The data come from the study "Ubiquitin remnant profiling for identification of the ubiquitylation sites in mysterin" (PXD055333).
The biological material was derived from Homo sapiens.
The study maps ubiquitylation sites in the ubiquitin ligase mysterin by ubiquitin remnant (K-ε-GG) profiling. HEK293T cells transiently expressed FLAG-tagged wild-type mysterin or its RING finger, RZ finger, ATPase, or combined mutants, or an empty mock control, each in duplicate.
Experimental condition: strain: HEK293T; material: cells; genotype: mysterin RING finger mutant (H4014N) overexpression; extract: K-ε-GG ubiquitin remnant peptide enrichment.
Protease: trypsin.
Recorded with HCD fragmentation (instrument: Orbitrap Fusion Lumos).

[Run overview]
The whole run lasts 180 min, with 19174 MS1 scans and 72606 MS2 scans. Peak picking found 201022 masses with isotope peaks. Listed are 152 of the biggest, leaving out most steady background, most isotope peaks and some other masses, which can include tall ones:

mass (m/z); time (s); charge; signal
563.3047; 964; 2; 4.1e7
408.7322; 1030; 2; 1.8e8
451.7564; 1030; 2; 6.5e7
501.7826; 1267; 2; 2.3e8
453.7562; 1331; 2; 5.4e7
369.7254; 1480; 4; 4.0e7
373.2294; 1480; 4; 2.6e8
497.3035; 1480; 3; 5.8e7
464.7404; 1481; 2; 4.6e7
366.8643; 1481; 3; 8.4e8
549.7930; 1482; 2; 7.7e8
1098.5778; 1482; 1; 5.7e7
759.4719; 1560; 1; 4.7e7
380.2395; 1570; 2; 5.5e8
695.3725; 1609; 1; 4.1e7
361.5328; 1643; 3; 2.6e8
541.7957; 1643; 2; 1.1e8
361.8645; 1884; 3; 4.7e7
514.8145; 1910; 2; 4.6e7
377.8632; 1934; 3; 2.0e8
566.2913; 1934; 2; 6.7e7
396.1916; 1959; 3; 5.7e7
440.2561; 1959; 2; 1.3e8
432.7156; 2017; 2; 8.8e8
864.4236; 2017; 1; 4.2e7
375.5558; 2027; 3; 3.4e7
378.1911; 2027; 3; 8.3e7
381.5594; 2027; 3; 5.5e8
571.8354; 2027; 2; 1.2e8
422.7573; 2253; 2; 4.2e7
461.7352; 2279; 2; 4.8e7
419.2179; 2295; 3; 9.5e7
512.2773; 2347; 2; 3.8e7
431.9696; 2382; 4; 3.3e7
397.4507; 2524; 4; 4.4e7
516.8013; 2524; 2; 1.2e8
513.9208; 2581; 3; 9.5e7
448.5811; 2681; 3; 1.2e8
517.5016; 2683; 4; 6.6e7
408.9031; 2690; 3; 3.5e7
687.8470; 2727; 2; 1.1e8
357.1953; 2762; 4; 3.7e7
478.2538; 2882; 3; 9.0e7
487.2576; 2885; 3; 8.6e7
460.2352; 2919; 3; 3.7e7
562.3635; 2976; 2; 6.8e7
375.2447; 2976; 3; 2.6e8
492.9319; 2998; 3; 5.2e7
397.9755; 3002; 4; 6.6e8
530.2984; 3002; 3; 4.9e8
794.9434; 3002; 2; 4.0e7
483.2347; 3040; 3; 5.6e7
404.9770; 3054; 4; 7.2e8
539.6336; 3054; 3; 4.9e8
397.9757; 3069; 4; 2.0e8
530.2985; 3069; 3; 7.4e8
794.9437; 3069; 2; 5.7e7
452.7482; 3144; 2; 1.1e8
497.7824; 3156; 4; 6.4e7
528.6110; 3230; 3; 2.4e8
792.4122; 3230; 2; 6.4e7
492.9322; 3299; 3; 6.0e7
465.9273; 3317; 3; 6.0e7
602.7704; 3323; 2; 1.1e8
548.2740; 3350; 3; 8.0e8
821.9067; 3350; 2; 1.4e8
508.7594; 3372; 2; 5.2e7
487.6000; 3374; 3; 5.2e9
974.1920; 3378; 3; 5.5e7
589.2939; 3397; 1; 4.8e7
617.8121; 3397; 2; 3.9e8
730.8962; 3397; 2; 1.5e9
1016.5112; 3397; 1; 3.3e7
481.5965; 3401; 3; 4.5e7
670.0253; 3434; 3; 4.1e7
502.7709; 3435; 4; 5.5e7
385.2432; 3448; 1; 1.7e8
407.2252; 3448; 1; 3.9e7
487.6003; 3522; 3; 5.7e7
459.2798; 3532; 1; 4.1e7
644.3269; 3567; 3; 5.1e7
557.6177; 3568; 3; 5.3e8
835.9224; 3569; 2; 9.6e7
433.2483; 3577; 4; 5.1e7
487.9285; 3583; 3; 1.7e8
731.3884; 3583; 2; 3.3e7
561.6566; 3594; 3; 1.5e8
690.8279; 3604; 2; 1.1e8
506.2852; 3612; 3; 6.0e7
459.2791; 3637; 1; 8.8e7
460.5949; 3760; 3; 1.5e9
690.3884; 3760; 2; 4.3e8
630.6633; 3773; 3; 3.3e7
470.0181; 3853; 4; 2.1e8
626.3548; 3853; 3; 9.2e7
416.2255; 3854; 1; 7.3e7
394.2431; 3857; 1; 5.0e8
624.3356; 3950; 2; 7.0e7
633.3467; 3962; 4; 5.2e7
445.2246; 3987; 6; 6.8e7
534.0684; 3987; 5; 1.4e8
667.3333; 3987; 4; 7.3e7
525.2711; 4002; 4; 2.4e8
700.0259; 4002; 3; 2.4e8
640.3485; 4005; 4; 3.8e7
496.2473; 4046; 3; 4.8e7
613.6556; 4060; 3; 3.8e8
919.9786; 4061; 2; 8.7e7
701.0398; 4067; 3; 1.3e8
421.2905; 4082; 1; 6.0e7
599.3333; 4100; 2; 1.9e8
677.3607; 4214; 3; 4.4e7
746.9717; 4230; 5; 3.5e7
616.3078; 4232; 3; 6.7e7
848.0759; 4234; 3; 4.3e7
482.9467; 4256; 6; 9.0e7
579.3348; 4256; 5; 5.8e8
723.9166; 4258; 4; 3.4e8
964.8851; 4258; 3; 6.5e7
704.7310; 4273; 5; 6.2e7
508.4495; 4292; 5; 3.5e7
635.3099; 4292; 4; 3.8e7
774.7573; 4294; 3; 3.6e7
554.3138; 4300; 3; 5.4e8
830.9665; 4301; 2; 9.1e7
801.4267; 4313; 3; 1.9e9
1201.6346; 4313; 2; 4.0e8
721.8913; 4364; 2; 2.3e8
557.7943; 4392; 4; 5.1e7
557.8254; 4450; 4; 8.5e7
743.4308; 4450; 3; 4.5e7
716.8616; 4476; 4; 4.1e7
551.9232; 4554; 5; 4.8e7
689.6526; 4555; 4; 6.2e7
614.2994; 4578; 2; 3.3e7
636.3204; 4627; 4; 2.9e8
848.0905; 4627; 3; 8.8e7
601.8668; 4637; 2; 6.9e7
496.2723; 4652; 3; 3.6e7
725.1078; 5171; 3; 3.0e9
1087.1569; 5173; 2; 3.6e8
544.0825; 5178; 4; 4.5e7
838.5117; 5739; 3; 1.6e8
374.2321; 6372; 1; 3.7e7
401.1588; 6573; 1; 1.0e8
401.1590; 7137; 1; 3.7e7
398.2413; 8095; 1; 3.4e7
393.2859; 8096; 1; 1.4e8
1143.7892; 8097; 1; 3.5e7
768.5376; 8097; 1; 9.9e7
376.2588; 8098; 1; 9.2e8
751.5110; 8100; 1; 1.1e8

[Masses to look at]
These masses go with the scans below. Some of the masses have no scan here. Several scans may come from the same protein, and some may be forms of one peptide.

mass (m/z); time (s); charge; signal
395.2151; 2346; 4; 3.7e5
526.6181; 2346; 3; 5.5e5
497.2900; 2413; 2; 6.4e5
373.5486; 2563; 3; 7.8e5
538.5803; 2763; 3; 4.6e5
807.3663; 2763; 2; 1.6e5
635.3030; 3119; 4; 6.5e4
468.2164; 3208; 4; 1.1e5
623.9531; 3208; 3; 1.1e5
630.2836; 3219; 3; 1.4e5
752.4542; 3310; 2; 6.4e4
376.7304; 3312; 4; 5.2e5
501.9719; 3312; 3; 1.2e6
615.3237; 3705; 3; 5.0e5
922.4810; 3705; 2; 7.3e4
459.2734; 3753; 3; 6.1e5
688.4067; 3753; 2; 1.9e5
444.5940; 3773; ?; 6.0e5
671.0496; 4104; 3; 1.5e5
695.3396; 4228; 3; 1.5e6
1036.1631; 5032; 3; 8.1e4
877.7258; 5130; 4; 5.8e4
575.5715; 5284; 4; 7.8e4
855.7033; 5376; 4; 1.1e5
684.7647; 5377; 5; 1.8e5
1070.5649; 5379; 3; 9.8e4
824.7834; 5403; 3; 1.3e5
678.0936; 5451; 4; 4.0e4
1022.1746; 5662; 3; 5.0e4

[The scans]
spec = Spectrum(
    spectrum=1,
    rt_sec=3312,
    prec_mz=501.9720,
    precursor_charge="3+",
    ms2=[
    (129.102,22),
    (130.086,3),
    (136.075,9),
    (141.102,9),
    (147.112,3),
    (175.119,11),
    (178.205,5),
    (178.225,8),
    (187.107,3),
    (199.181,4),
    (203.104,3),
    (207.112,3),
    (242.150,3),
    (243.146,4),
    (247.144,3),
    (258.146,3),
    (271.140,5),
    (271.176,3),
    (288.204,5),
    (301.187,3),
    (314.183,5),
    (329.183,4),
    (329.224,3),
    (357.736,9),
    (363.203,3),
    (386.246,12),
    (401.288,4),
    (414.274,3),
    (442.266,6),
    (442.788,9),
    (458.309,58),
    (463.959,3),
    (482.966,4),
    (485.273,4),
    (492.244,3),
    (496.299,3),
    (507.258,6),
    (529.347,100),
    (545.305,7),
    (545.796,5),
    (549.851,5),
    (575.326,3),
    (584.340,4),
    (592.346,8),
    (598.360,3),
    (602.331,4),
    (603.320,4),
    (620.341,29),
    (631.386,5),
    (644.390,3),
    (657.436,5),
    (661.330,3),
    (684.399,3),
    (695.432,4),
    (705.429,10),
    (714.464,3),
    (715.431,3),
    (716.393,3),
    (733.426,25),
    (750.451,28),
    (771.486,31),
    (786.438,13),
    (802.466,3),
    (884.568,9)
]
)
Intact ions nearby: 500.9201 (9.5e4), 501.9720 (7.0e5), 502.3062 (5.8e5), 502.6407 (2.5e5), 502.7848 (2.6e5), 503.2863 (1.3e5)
Peptide call: KYASGLLK(+114.04)AGLIR
Confidence: 0.99
From: Segment polarity protein dishevelled homolog DVL-2 (DVL2, O14641)
Fragment matches: y1 +R 175.119, y2 +I 288.204, y3 +L 401.288, y4 +G 458.309, y5 +A 529.347, y6 +K(+114.04) 771.486, y6++ 386.246, y7 +L 884.568, y7++ 442.788, b3 +KYA 363.203, b5 +SG 507.258, b6 +L 620.341, b7 +L 733.426, y2-NH3 271.176, y11-NH3++ 598.360, b6-H2O 602.331, b6-NH3 603.320, b7-NH3 716.393, a6 592.346, a7 705.429, parent-NH3+++ 496.299, internal AGL 242.150, internal SGL 258.146, internal K(+114.04)A 314.183, internal ASGL 329.183, Y immonium 136.075

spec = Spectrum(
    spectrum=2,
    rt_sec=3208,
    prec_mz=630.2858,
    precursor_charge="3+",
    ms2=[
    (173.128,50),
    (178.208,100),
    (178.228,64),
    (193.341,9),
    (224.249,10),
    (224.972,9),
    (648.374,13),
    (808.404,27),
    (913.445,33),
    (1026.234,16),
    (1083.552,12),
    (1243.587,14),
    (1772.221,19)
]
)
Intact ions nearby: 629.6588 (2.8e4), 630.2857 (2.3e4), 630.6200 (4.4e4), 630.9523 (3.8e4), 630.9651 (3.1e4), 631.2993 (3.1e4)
Peptide call: SLDDSQC(+57.02)GITYK(+114.04)MEK
Confidence: 0.55
From: TBC1 domain family member 13 (TBC1D13, Q9NVG8), if the peptide is right
Fragment matches: y6 913.445, y8 +GI 1083.552, y9 +C(+57.02) 1243.587, a2 173.128

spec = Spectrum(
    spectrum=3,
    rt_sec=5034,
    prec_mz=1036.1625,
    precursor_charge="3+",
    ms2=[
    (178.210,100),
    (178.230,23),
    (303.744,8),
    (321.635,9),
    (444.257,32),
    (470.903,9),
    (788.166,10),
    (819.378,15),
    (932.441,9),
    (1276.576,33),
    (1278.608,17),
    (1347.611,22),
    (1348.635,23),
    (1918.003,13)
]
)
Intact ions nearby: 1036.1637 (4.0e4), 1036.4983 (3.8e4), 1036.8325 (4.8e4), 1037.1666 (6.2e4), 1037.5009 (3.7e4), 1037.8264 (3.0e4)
Peptide call: QGQSQNK(+114.04)EVLQEYIAGADTIMEDPATR
Confidence: 0.60
From: TATA-binding protein-associated factor 172 (BTAF1, O14981), if the peptide is right
Fragment matches: y4 444.257, y7 +MED 819.378, y8 +I 932.441, y12 1276.576, y13 +A 1347.611

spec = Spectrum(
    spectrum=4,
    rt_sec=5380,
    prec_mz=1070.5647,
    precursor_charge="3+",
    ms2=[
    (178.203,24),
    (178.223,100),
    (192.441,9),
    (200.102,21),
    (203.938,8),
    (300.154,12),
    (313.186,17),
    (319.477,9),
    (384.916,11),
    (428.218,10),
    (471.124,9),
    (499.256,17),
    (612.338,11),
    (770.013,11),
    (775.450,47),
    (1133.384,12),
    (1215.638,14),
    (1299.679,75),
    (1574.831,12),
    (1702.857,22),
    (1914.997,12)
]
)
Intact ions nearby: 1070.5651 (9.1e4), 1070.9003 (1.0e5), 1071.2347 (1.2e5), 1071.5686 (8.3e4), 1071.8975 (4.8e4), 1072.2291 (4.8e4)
Peptide call: AQIADLPAGSSGNILVELDEAQK(+114.04)PYLVQR
Confidence: 0.90
From: TATA-binding protein-associated factor 172 (BTAF1, O14981)
Fragment matches: y6 775.450, y13 1702.857, y15 +LV 1914.997, y21++ 1215.638, y23++ +PA 1299.679, b2 +AQ 200.102, b3 +I 313.186, b5 +AD 499.256, b6 +L 612.338, internal IAD 300.154

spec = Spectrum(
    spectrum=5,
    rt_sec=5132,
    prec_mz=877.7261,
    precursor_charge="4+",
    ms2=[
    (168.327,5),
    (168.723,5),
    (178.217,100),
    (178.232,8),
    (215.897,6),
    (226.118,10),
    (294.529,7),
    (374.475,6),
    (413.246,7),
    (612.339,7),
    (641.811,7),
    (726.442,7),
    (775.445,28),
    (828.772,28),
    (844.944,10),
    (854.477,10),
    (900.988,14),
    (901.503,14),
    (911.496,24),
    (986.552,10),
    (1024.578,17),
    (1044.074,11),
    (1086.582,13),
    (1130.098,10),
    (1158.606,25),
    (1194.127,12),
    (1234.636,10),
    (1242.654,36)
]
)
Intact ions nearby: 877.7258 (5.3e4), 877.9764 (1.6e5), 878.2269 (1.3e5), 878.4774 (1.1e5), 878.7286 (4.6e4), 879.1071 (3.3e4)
Peptide call: AVK(+114.04)AQIADLPAGSSGNILVELDEAQKPYLVQR
Confidence: 0.90
From: TATA-binding protein-associated factor 172 (BTAF1, O14981)
Fragment matches: y6 775.445, y15++ 900.988, y19++ 1086.582, y20++ +S 1130.098, y21++ +G 1158.606, y22++ +A 1194.127, y23++ +P 1242.654, y23+++ 828.772, b3 +AVK(+114.04) 413.246, b5 +AQ 612.339, b8 +IAD 911.496, b9 +L 1024.578, internal PAG 226.118

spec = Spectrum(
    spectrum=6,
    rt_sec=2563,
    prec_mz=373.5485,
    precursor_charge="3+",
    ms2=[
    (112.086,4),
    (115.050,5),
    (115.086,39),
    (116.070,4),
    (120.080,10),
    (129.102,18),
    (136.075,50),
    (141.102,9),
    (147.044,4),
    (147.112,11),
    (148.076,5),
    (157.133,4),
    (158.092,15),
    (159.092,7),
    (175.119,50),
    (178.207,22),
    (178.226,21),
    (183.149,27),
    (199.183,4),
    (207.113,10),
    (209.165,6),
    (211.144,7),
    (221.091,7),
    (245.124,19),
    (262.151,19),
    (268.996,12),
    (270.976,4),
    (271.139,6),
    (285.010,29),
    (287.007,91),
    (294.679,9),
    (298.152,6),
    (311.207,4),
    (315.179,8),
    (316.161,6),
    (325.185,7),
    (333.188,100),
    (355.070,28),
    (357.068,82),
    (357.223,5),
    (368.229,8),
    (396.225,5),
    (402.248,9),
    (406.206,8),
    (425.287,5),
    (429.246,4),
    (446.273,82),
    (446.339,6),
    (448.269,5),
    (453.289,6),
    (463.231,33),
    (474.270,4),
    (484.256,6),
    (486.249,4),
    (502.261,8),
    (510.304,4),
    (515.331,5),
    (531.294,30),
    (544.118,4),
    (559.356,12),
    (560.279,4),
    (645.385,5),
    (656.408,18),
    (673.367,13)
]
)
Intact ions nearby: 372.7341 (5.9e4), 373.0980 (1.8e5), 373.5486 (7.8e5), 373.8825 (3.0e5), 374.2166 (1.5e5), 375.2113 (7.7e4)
Peptide call: YGK(+114.04)PILASR
Confidence: 0.99
From: TATA-binding protein-associated factor 172 (BTAF1, O14981)
Fragment matches: y1 +R 175.119, y2 +S 262.151, y3 +A 333.188, y4 +L 446.273, y5 +I 559.356, y6 +P 656.408, b2 +YG 221.091, b3 +K(+114.04) 463.231, b4 +P 560.279, b5 +I 673.367, b7++ +LA 429.246, y1-NH3 158.092, y2-NH3 245.124, y3-H2O 315.179, y3-NH3 316.161, internal PI-CO 183.149, internal PI 211.144, internal GK(+114.04)PI 510.304, R-NH3 immonium 112.086, Y immonium 136.075

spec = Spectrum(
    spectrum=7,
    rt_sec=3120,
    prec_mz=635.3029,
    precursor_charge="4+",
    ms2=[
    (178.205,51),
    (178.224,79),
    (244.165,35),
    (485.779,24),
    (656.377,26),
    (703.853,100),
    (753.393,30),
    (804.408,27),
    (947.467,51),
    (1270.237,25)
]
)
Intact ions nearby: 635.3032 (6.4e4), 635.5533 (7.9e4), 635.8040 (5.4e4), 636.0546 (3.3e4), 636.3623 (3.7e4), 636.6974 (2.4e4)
Peptide call: AK(+114.04)C(+57.02)DVDETVSSATLSEETEKPK
Confidence: 0.60
From: TATA-binding protein-associated factor 172 (BTAF1, O14981), if the peptide is right
Fragment matches: y2 +PK 244.165, y8 947.467, y13++ 703.853, y14++ +V 753.393

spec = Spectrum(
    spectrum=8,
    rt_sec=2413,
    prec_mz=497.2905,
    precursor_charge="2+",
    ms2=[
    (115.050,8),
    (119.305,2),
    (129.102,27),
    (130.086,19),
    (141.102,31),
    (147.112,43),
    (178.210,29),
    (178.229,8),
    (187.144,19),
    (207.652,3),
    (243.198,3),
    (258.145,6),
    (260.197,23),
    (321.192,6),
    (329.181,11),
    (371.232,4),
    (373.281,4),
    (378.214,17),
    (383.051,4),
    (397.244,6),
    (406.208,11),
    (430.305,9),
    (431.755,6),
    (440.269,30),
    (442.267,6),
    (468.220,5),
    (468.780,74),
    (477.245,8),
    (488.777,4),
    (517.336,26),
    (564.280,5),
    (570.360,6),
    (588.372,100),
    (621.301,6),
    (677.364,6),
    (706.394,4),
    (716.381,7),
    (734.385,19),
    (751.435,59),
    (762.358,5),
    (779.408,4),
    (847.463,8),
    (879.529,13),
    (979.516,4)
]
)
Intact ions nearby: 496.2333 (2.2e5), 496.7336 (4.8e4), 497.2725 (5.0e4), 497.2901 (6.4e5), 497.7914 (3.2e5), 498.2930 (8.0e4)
Peptide call: K(+114.04)YASGLLK
Confidence: 0.99
From: Segment polarity protein dishevelled homolog DVL-2 (DVL2, O14641)
Fragment matches: y1 +K 147.112, y2 +L 260.197, y3 +L 373.281, y4 +G 430.305, y5 +S 517.336, y6 +A 588.372, y7 +Y 751.435, b2 +K(+114.04)Y 406.208, b3 +A 477.245, b4 +S 564.280, b5 +G 621.301, b6 +L 734.385, b7 +L 847.463, y1-H2O 129.102, y1-NH3 130.086, y6-H2O 570.360, b6-H2O 716.381, a2 378.214, a6 706.394, parent-NH3++ 488.777, internal SGL 258.145, internal ASGL 329.181, internal SGLL 371.232

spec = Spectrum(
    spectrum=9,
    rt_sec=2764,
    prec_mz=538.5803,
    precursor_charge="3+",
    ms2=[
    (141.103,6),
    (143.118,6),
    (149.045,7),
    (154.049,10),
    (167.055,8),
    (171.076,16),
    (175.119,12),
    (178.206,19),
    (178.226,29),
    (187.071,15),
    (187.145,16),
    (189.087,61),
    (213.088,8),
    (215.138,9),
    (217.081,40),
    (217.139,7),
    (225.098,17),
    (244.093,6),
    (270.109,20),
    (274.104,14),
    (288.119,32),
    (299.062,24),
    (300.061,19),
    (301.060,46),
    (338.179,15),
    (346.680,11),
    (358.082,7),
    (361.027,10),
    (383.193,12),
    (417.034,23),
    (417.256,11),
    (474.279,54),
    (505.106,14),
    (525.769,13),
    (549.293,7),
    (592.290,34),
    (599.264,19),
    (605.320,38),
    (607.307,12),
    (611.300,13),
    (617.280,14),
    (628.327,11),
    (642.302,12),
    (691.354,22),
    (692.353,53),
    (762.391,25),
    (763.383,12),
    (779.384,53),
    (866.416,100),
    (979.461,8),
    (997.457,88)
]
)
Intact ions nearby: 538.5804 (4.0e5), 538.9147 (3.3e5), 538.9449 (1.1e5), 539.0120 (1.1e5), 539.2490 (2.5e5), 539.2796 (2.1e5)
Peptide call: SEGETIMSSSMGK(+114.04)R
Confidence: 0.99
From: Coatomer subunit delta (ARCN1, P48444)
Fragment matches: y1 +R 175.119, y2 +K(+114.04) 417.256, y3 +G 474.279, y4 +M 605.320, y5 +S 692.353, y5++ 346.680, y6 +S 779.384, y7 +S 866.416, y8 +M 997.457, b2 +SE 217.081, b3 +G 274.104, b6 +ETI 617.280, b6-H2O 599.264, a2 189.087, internal EG 187.071, internal TI-CO 187.145, internal TI 215.138, internal GET-H2O 270.109, internal GET 288.119

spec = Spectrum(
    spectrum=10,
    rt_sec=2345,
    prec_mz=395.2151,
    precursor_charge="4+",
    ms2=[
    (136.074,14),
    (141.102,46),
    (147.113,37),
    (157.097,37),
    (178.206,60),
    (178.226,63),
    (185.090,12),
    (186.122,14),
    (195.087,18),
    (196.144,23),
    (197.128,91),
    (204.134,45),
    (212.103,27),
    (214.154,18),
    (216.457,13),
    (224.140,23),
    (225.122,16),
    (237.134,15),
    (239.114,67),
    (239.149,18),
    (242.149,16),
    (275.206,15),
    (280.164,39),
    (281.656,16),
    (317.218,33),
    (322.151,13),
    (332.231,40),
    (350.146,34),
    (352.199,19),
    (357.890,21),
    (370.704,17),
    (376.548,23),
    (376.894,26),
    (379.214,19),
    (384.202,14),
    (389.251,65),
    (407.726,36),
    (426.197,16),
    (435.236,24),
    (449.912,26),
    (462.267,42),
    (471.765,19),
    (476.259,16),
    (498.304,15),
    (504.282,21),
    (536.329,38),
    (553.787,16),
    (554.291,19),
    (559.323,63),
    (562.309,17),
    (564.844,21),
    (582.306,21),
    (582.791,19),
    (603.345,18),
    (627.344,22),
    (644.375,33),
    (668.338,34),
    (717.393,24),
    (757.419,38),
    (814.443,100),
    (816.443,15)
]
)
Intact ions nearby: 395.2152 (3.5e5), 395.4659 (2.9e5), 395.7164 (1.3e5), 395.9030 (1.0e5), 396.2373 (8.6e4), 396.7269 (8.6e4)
Peptide call: GVQLQTHPNVDK(+114.04)K
Confidence: 0.98
From: Coatomer subunit delta (ARCN1, P48444)
Fragment matches: y1 +K 147.113, y2 +K(+114.04) 389.251, y3 +D 504.282, y4 +V 603.345, y5 +N 717.393, y6 +P 814.443, y6++ 407.726, y7++ +H 476.259, b2 +GV 157.097, b6 627.344, internal PNVD 426.197, internal PNVDK(+114.04) 668.338

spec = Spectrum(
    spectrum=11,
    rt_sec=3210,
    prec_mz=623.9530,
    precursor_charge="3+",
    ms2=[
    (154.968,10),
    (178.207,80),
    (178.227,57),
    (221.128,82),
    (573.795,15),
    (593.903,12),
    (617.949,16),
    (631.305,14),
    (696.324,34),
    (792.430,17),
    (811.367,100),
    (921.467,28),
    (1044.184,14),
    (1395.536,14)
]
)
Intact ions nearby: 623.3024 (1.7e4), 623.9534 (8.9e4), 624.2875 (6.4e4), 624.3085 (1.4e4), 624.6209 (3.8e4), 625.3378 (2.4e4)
Peptide call: TFTEMDSHEEK(+114.04)VFR
Confidence: 0.90
From: Coatomer subunit delta (ARCN1, P48444)
Fragment matches: y5 792.430, y6 +E 921.467, y10++ 696.324, y12++ +TE 811.367, a2 221.128, parent-H2O+++ 617.949

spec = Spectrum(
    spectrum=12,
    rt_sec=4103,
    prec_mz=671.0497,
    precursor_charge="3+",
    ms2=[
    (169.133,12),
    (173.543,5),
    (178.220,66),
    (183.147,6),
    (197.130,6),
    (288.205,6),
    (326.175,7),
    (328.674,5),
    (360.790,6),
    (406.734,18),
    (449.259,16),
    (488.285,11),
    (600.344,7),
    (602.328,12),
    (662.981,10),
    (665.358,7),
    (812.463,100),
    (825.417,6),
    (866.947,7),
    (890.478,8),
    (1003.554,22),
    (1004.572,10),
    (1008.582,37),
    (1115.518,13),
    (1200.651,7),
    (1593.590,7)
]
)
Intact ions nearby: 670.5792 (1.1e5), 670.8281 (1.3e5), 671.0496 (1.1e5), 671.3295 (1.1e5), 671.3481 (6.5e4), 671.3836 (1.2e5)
Peptide call: KLENYK(+114.04)IPVPINAELR
Confidence: 0.50
Runners-up: K(+114.04)LENYKIPVPINAELR (0.40)
From: TATA-binding protein-associated factor 172 (BTAF1, O14981)
Fragment matches (top candidate): y2 +LR 288.205, y4 +AE 488.285, y5 +N 602.328, y7 +PI 812.463, y7++ 406.734, y9 +PV 1008.582, b6 890.478, b7 +I 1003.554, b9++ +PV 600.344, internal PV-CO 169.133, internal PV 197.130

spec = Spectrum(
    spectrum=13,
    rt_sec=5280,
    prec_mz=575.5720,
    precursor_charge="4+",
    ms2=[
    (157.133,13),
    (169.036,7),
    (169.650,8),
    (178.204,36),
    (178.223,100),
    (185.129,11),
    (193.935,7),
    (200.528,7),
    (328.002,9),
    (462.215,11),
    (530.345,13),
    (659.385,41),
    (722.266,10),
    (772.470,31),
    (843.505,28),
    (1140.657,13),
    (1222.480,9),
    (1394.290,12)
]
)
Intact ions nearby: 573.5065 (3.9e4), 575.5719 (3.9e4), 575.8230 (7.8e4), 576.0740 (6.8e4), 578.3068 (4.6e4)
Peptide call: IADFQDVLKEPSIALEK(+114.04)LR
Confidence: 0.90
From: TBC1 domain family member 13 (TBC1D13, Q9NVG8)
Fragment matches: y3 +K(+114.04)LR 530.345, y4 +E 659.385, y5 +L 772.470, y6 +A 843.505, b2 +IA 185.129, a2 157.133

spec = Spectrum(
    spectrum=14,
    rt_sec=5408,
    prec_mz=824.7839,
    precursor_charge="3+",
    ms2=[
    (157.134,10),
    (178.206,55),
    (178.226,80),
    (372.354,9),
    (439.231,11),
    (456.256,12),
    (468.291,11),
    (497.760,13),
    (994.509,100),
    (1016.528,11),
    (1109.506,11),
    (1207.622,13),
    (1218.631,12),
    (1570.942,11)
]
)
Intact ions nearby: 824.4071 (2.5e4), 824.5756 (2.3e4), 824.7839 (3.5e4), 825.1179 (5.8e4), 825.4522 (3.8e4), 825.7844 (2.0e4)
Peptide call: IAAGQAVEAIVK(+114.04)NVPEWNPVPR
Confidence: 0.60
From: TATA-binding protein-associated factor 172 (BTAF1, O14981), if the peptide is right
Fragment matches: y4 468.291, y8 994.509, y8++ 497.760, y10 +NV 1207.622, a2 157.134, internal VK(+114.04)N 456.256

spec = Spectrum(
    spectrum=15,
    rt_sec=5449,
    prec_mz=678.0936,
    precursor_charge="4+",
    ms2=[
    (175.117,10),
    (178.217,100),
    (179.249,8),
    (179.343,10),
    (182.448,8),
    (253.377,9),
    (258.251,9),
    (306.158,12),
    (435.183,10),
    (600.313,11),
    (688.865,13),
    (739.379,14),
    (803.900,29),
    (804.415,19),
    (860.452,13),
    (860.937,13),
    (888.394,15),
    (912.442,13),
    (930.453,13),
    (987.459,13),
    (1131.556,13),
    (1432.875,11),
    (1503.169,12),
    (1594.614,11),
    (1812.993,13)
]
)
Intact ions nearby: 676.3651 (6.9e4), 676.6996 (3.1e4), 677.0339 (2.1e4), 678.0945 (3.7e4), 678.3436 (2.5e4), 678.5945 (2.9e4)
Peptide call: VSSTATTQDVIETLAEK(+114.04)FRPDMR
Confidence: 0.90
From: Afadin (AFDN, P55196)
Fragment matches: y1 +R 175.117, y2 +M 306.158, y10++ 688.865, y11++ +T 739.379, y12++ +E 803.900, y13++ +I 860.452

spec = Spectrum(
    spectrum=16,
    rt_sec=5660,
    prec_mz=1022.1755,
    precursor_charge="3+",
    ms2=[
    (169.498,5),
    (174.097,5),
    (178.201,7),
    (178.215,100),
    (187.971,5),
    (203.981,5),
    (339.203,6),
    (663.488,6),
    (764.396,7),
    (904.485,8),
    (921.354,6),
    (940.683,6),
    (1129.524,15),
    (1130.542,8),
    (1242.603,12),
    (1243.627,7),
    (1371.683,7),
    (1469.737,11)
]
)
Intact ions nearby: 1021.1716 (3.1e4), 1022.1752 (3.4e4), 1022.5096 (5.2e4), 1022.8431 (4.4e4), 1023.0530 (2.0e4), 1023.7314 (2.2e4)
Peptide call: IIQDYYC(+57.02)TLSPLQVQLYEDFAK(+114.04)SR
Confidence: 0.60
From: TATA-binding protein-associated factor 172 (BTAF1, O14981), if the peptide is right
Fragment matches: y8 1129.524, y9 +L 1242.603, y11 +VQ 1469.737, y14++ +PLQ 904.485, internal PLQ 339.203

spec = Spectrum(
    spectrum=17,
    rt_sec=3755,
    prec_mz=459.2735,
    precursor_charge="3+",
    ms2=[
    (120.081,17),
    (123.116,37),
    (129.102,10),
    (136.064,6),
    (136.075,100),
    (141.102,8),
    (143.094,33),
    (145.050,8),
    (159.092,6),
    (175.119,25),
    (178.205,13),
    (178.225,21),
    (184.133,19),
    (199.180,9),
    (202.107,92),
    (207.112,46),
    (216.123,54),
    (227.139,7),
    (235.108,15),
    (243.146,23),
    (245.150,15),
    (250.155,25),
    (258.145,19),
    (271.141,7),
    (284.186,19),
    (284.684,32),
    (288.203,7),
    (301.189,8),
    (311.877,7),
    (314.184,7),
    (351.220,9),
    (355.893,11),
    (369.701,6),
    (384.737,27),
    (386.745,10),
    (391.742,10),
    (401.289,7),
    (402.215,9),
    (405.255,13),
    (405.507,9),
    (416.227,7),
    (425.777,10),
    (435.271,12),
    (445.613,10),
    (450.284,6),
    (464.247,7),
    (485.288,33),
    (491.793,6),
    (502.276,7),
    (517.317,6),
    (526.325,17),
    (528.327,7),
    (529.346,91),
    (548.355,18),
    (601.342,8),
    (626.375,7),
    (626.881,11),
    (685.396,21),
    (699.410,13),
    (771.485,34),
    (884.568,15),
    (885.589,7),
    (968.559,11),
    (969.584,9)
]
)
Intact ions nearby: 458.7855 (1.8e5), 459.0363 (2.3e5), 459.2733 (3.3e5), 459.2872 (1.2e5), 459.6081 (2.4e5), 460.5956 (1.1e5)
Compared with scan 1, this peptide measures about 128.10 Da lighter. Shared peaks include that scan's y1, y2, y3, y5, y6 and y7. Moved by the same mass: scan 1's b3 to 235.108 (b2 here).
Peptide call: YASGLLK(+114.04)AGLIR
Confidence: 0.99
From: Segment polarity protein dishevelled homolog DVL-2 (DVL2, O14641)
Fragment matches: y1 +R 175.119, y2 +I 288.203, y3 +L 401.289, y5 +AG 529.346, y6 +K(+114.04) 771.485, y7 +L 884.568, b2 +YA 235.108, a2 207.112, internal SGL 258.145, Y immonium 136.075

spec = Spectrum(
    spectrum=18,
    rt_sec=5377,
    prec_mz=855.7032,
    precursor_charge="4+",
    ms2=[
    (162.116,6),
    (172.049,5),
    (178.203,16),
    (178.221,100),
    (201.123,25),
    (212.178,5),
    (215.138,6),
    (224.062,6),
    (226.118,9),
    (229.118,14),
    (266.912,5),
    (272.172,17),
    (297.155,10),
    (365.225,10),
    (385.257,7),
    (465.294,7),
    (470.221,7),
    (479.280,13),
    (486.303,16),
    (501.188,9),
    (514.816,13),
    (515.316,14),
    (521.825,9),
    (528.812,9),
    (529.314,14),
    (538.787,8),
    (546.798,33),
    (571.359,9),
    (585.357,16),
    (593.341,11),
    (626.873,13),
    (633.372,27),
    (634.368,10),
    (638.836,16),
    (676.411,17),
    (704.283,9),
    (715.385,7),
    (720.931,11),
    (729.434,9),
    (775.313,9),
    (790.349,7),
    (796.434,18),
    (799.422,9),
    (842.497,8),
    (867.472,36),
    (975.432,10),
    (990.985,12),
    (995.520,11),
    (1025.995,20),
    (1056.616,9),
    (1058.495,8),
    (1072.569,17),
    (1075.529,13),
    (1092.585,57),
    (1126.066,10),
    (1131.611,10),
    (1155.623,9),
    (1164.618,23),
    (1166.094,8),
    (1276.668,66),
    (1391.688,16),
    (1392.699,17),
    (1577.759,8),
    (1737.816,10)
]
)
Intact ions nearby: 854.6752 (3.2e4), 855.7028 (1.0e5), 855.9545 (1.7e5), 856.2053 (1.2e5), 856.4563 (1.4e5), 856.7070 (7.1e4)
Peptide call: DIVHKPGPIVLTVAK(+114.04)C(+57.02)WDPSPQAYFTLPR
Confidence: 0.99
From: Segment polarity protein dishevelled homolog DVL-2 (DVL2, O14641)
Fragment matches: y2 +PR 272.172, y3 +L 385.257, y4 +T 486.303, y5 +F 633.372, y6 +Y 796.434, y7 +A 867.472, y8 +Q 995.520, y9 +P 1092.585, y9++ 546.798, y11 +PS 1276.668, y11++ 638.836, y12 +D 1391.688, y13 +W 1577.759, y14 +C(+57.02) 1737.816, y16++ +AK(+114.04) 1025.995, y17++ +V 1075.529, y18++ +T 1126.066, b2 +DI 229.118, b5 +VHK 593.341, b9++ 479.280, b10 +V 1056.616, b10++ 528.812, b11++ +L 585.357, b14++ +TVA 720.931, b18++ 1072.569, b18+++ 715.385, b20++ +PS 1164.618, b12-H2O++ 626.873, b13-H2O++ 676.411, b20-H2O++ 1155.623, a2 201.123, internal LT 215.138, internal PQ 226.118, internal PQA 297.155, internal K(+114.04)C(+57.02)WD 704.283, y12 isotope 1392.699

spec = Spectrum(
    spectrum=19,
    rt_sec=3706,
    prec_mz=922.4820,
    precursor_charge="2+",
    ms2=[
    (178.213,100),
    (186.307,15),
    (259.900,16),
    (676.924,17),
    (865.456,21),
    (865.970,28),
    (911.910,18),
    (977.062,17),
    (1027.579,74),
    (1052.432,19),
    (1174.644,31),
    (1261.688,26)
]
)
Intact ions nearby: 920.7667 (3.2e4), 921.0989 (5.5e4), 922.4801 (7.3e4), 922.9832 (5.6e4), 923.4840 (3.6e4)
Peptide call: NPEK(+114.04)SFPVNSDVGVLK
Confidence: 0.90
From: Coatomer subunit delta (ARCN1, P48444)
Fragment matches: y10 1027.579, y11 +F 1174.644, y12 +S 1261.688, y15++ +PEK(+114.04) 865.456

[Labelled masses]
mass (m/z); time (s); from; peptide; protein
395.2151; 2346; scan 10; GVQLQTHPNVDK(+114.04)K; ARCN1
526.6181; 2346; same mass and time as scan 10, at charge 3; GVQLQTHPNVDK(+114.04)K; ARCN1
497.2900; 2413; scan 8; K(+114.04)YASGLLK; DVL2
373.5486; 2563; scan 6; YGK(+114.04)PILASR; BTAF1
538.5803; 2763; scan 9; SEGETIMSSSMGK(+114.04)R; ARCN1
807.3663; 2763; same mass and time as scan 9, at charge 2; SEGETIMSSSMGK(+114.04)R; ARCN1
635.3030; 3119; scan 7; AK(+114.04)C(+57.02)DVDETVSSATLSEETEKPK (uncertain); BTAF1, if the peptide is right
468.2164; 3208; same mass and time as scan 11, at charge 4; TFTEMDSHEEK(+114.04)VFR; ARCN1
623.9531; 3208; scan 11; TFTEMDSHEEK(+114.04)VFR; ARCN1
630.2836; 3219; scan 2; SLDDSQC(+57.02)GITYK(+114.04)MEK (uncertain); TBC1D13, if the peptide is right
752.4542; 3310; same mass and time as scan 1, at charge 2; KYASGLLK(+114.04)AGLIR; DVL2
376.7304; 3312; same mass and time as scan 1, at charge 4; KYASGLLK(+114.04)AGLIR; DVL2
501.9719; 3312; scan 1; KYASGLLK(+114.04)AGLIR; DVL2
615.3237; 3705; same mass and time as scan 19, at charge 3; NPEK(+114.04)SFPVNSDVGVLK; ARCN1
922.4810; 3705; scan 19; NPEK(+114.04)SFPVNSDVGVLK; ARCN1
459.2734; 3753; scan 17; YASGLLK(+114.04)AGLIR; DVL2
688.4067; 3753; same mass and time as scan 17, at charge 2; YASGLLK(+114.04)AGLIR; DVL2
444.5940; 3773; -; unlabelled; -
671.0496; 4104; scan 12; KLENYK(+114.04)IPVPINAELR (site uncertain); BTAF1
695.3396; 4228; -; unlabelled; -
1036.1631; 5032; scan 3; QGQSQNK(+114.04)EVLQEYIAGADTIMEDPATR (uncertain); BTAF1, if the peptide is right
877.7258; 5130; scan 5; AVK(+114.04)AQIADLPAGSSGNILVELDEAQKPYLVQR; BTAF1
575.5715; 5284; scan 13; IADFQDVLKEPSIALEK(+114.04)LR; TBC1D13
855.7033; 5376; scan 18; DIVHKPGPIVLTVAK(+114.04)C(+57.02)WDPSPQAYFTLPR; DVL2
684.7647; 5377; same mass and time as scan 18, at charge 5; DIVHKPGPIVLTVAK(+114.04)C(+57.02)WDPSPQAYFTLPR; DVL2
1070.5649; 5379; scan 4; AQIADLPAGSSGNILVELDEAQK(+114.04)PYLVQR; BTAF1
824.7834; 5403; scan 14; IAAGQAVEAIVK(+114.04)NVPEWNPVPR (uncertain); BTAF1, if the peptide is right
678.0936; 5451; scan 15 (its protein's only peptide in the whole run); VSSTATTQDVIETLAEK(+114.04)FRPDMR; AFDN (rests on one peptide)
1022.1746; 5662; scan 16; IIQDYYC(+57.02)TLSPLQVQLYEDFAK(+114.04)SR (uncertain); BTAF1, if the peptide is right

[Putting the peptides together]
- Scans 1, 8, 17 and 18: 4 peptides of Segment polarity protein dishevelled homolog DVL-2 (DVL2, O14641). These scans cover residues 339-367 and 477-489 of its 736 residues.
- Scans 4, 5, 6 and 12: 4 peptides of TATA-binding protein-associated factor 172 (BTAF1, O14981). These scans cover residues 993-1024, 1252-1267 and 1465-1473 of its 1849 residues. Scans 3, 7, 14 and 16 may belong here too.
- Scans 9, 10, 11 and 19: 4 peptides of Coatomer subunit delta (ARCN1, P48444). These scans cover residues 132-145, 244-257, 324-336 and 348-363 of its 511 residues.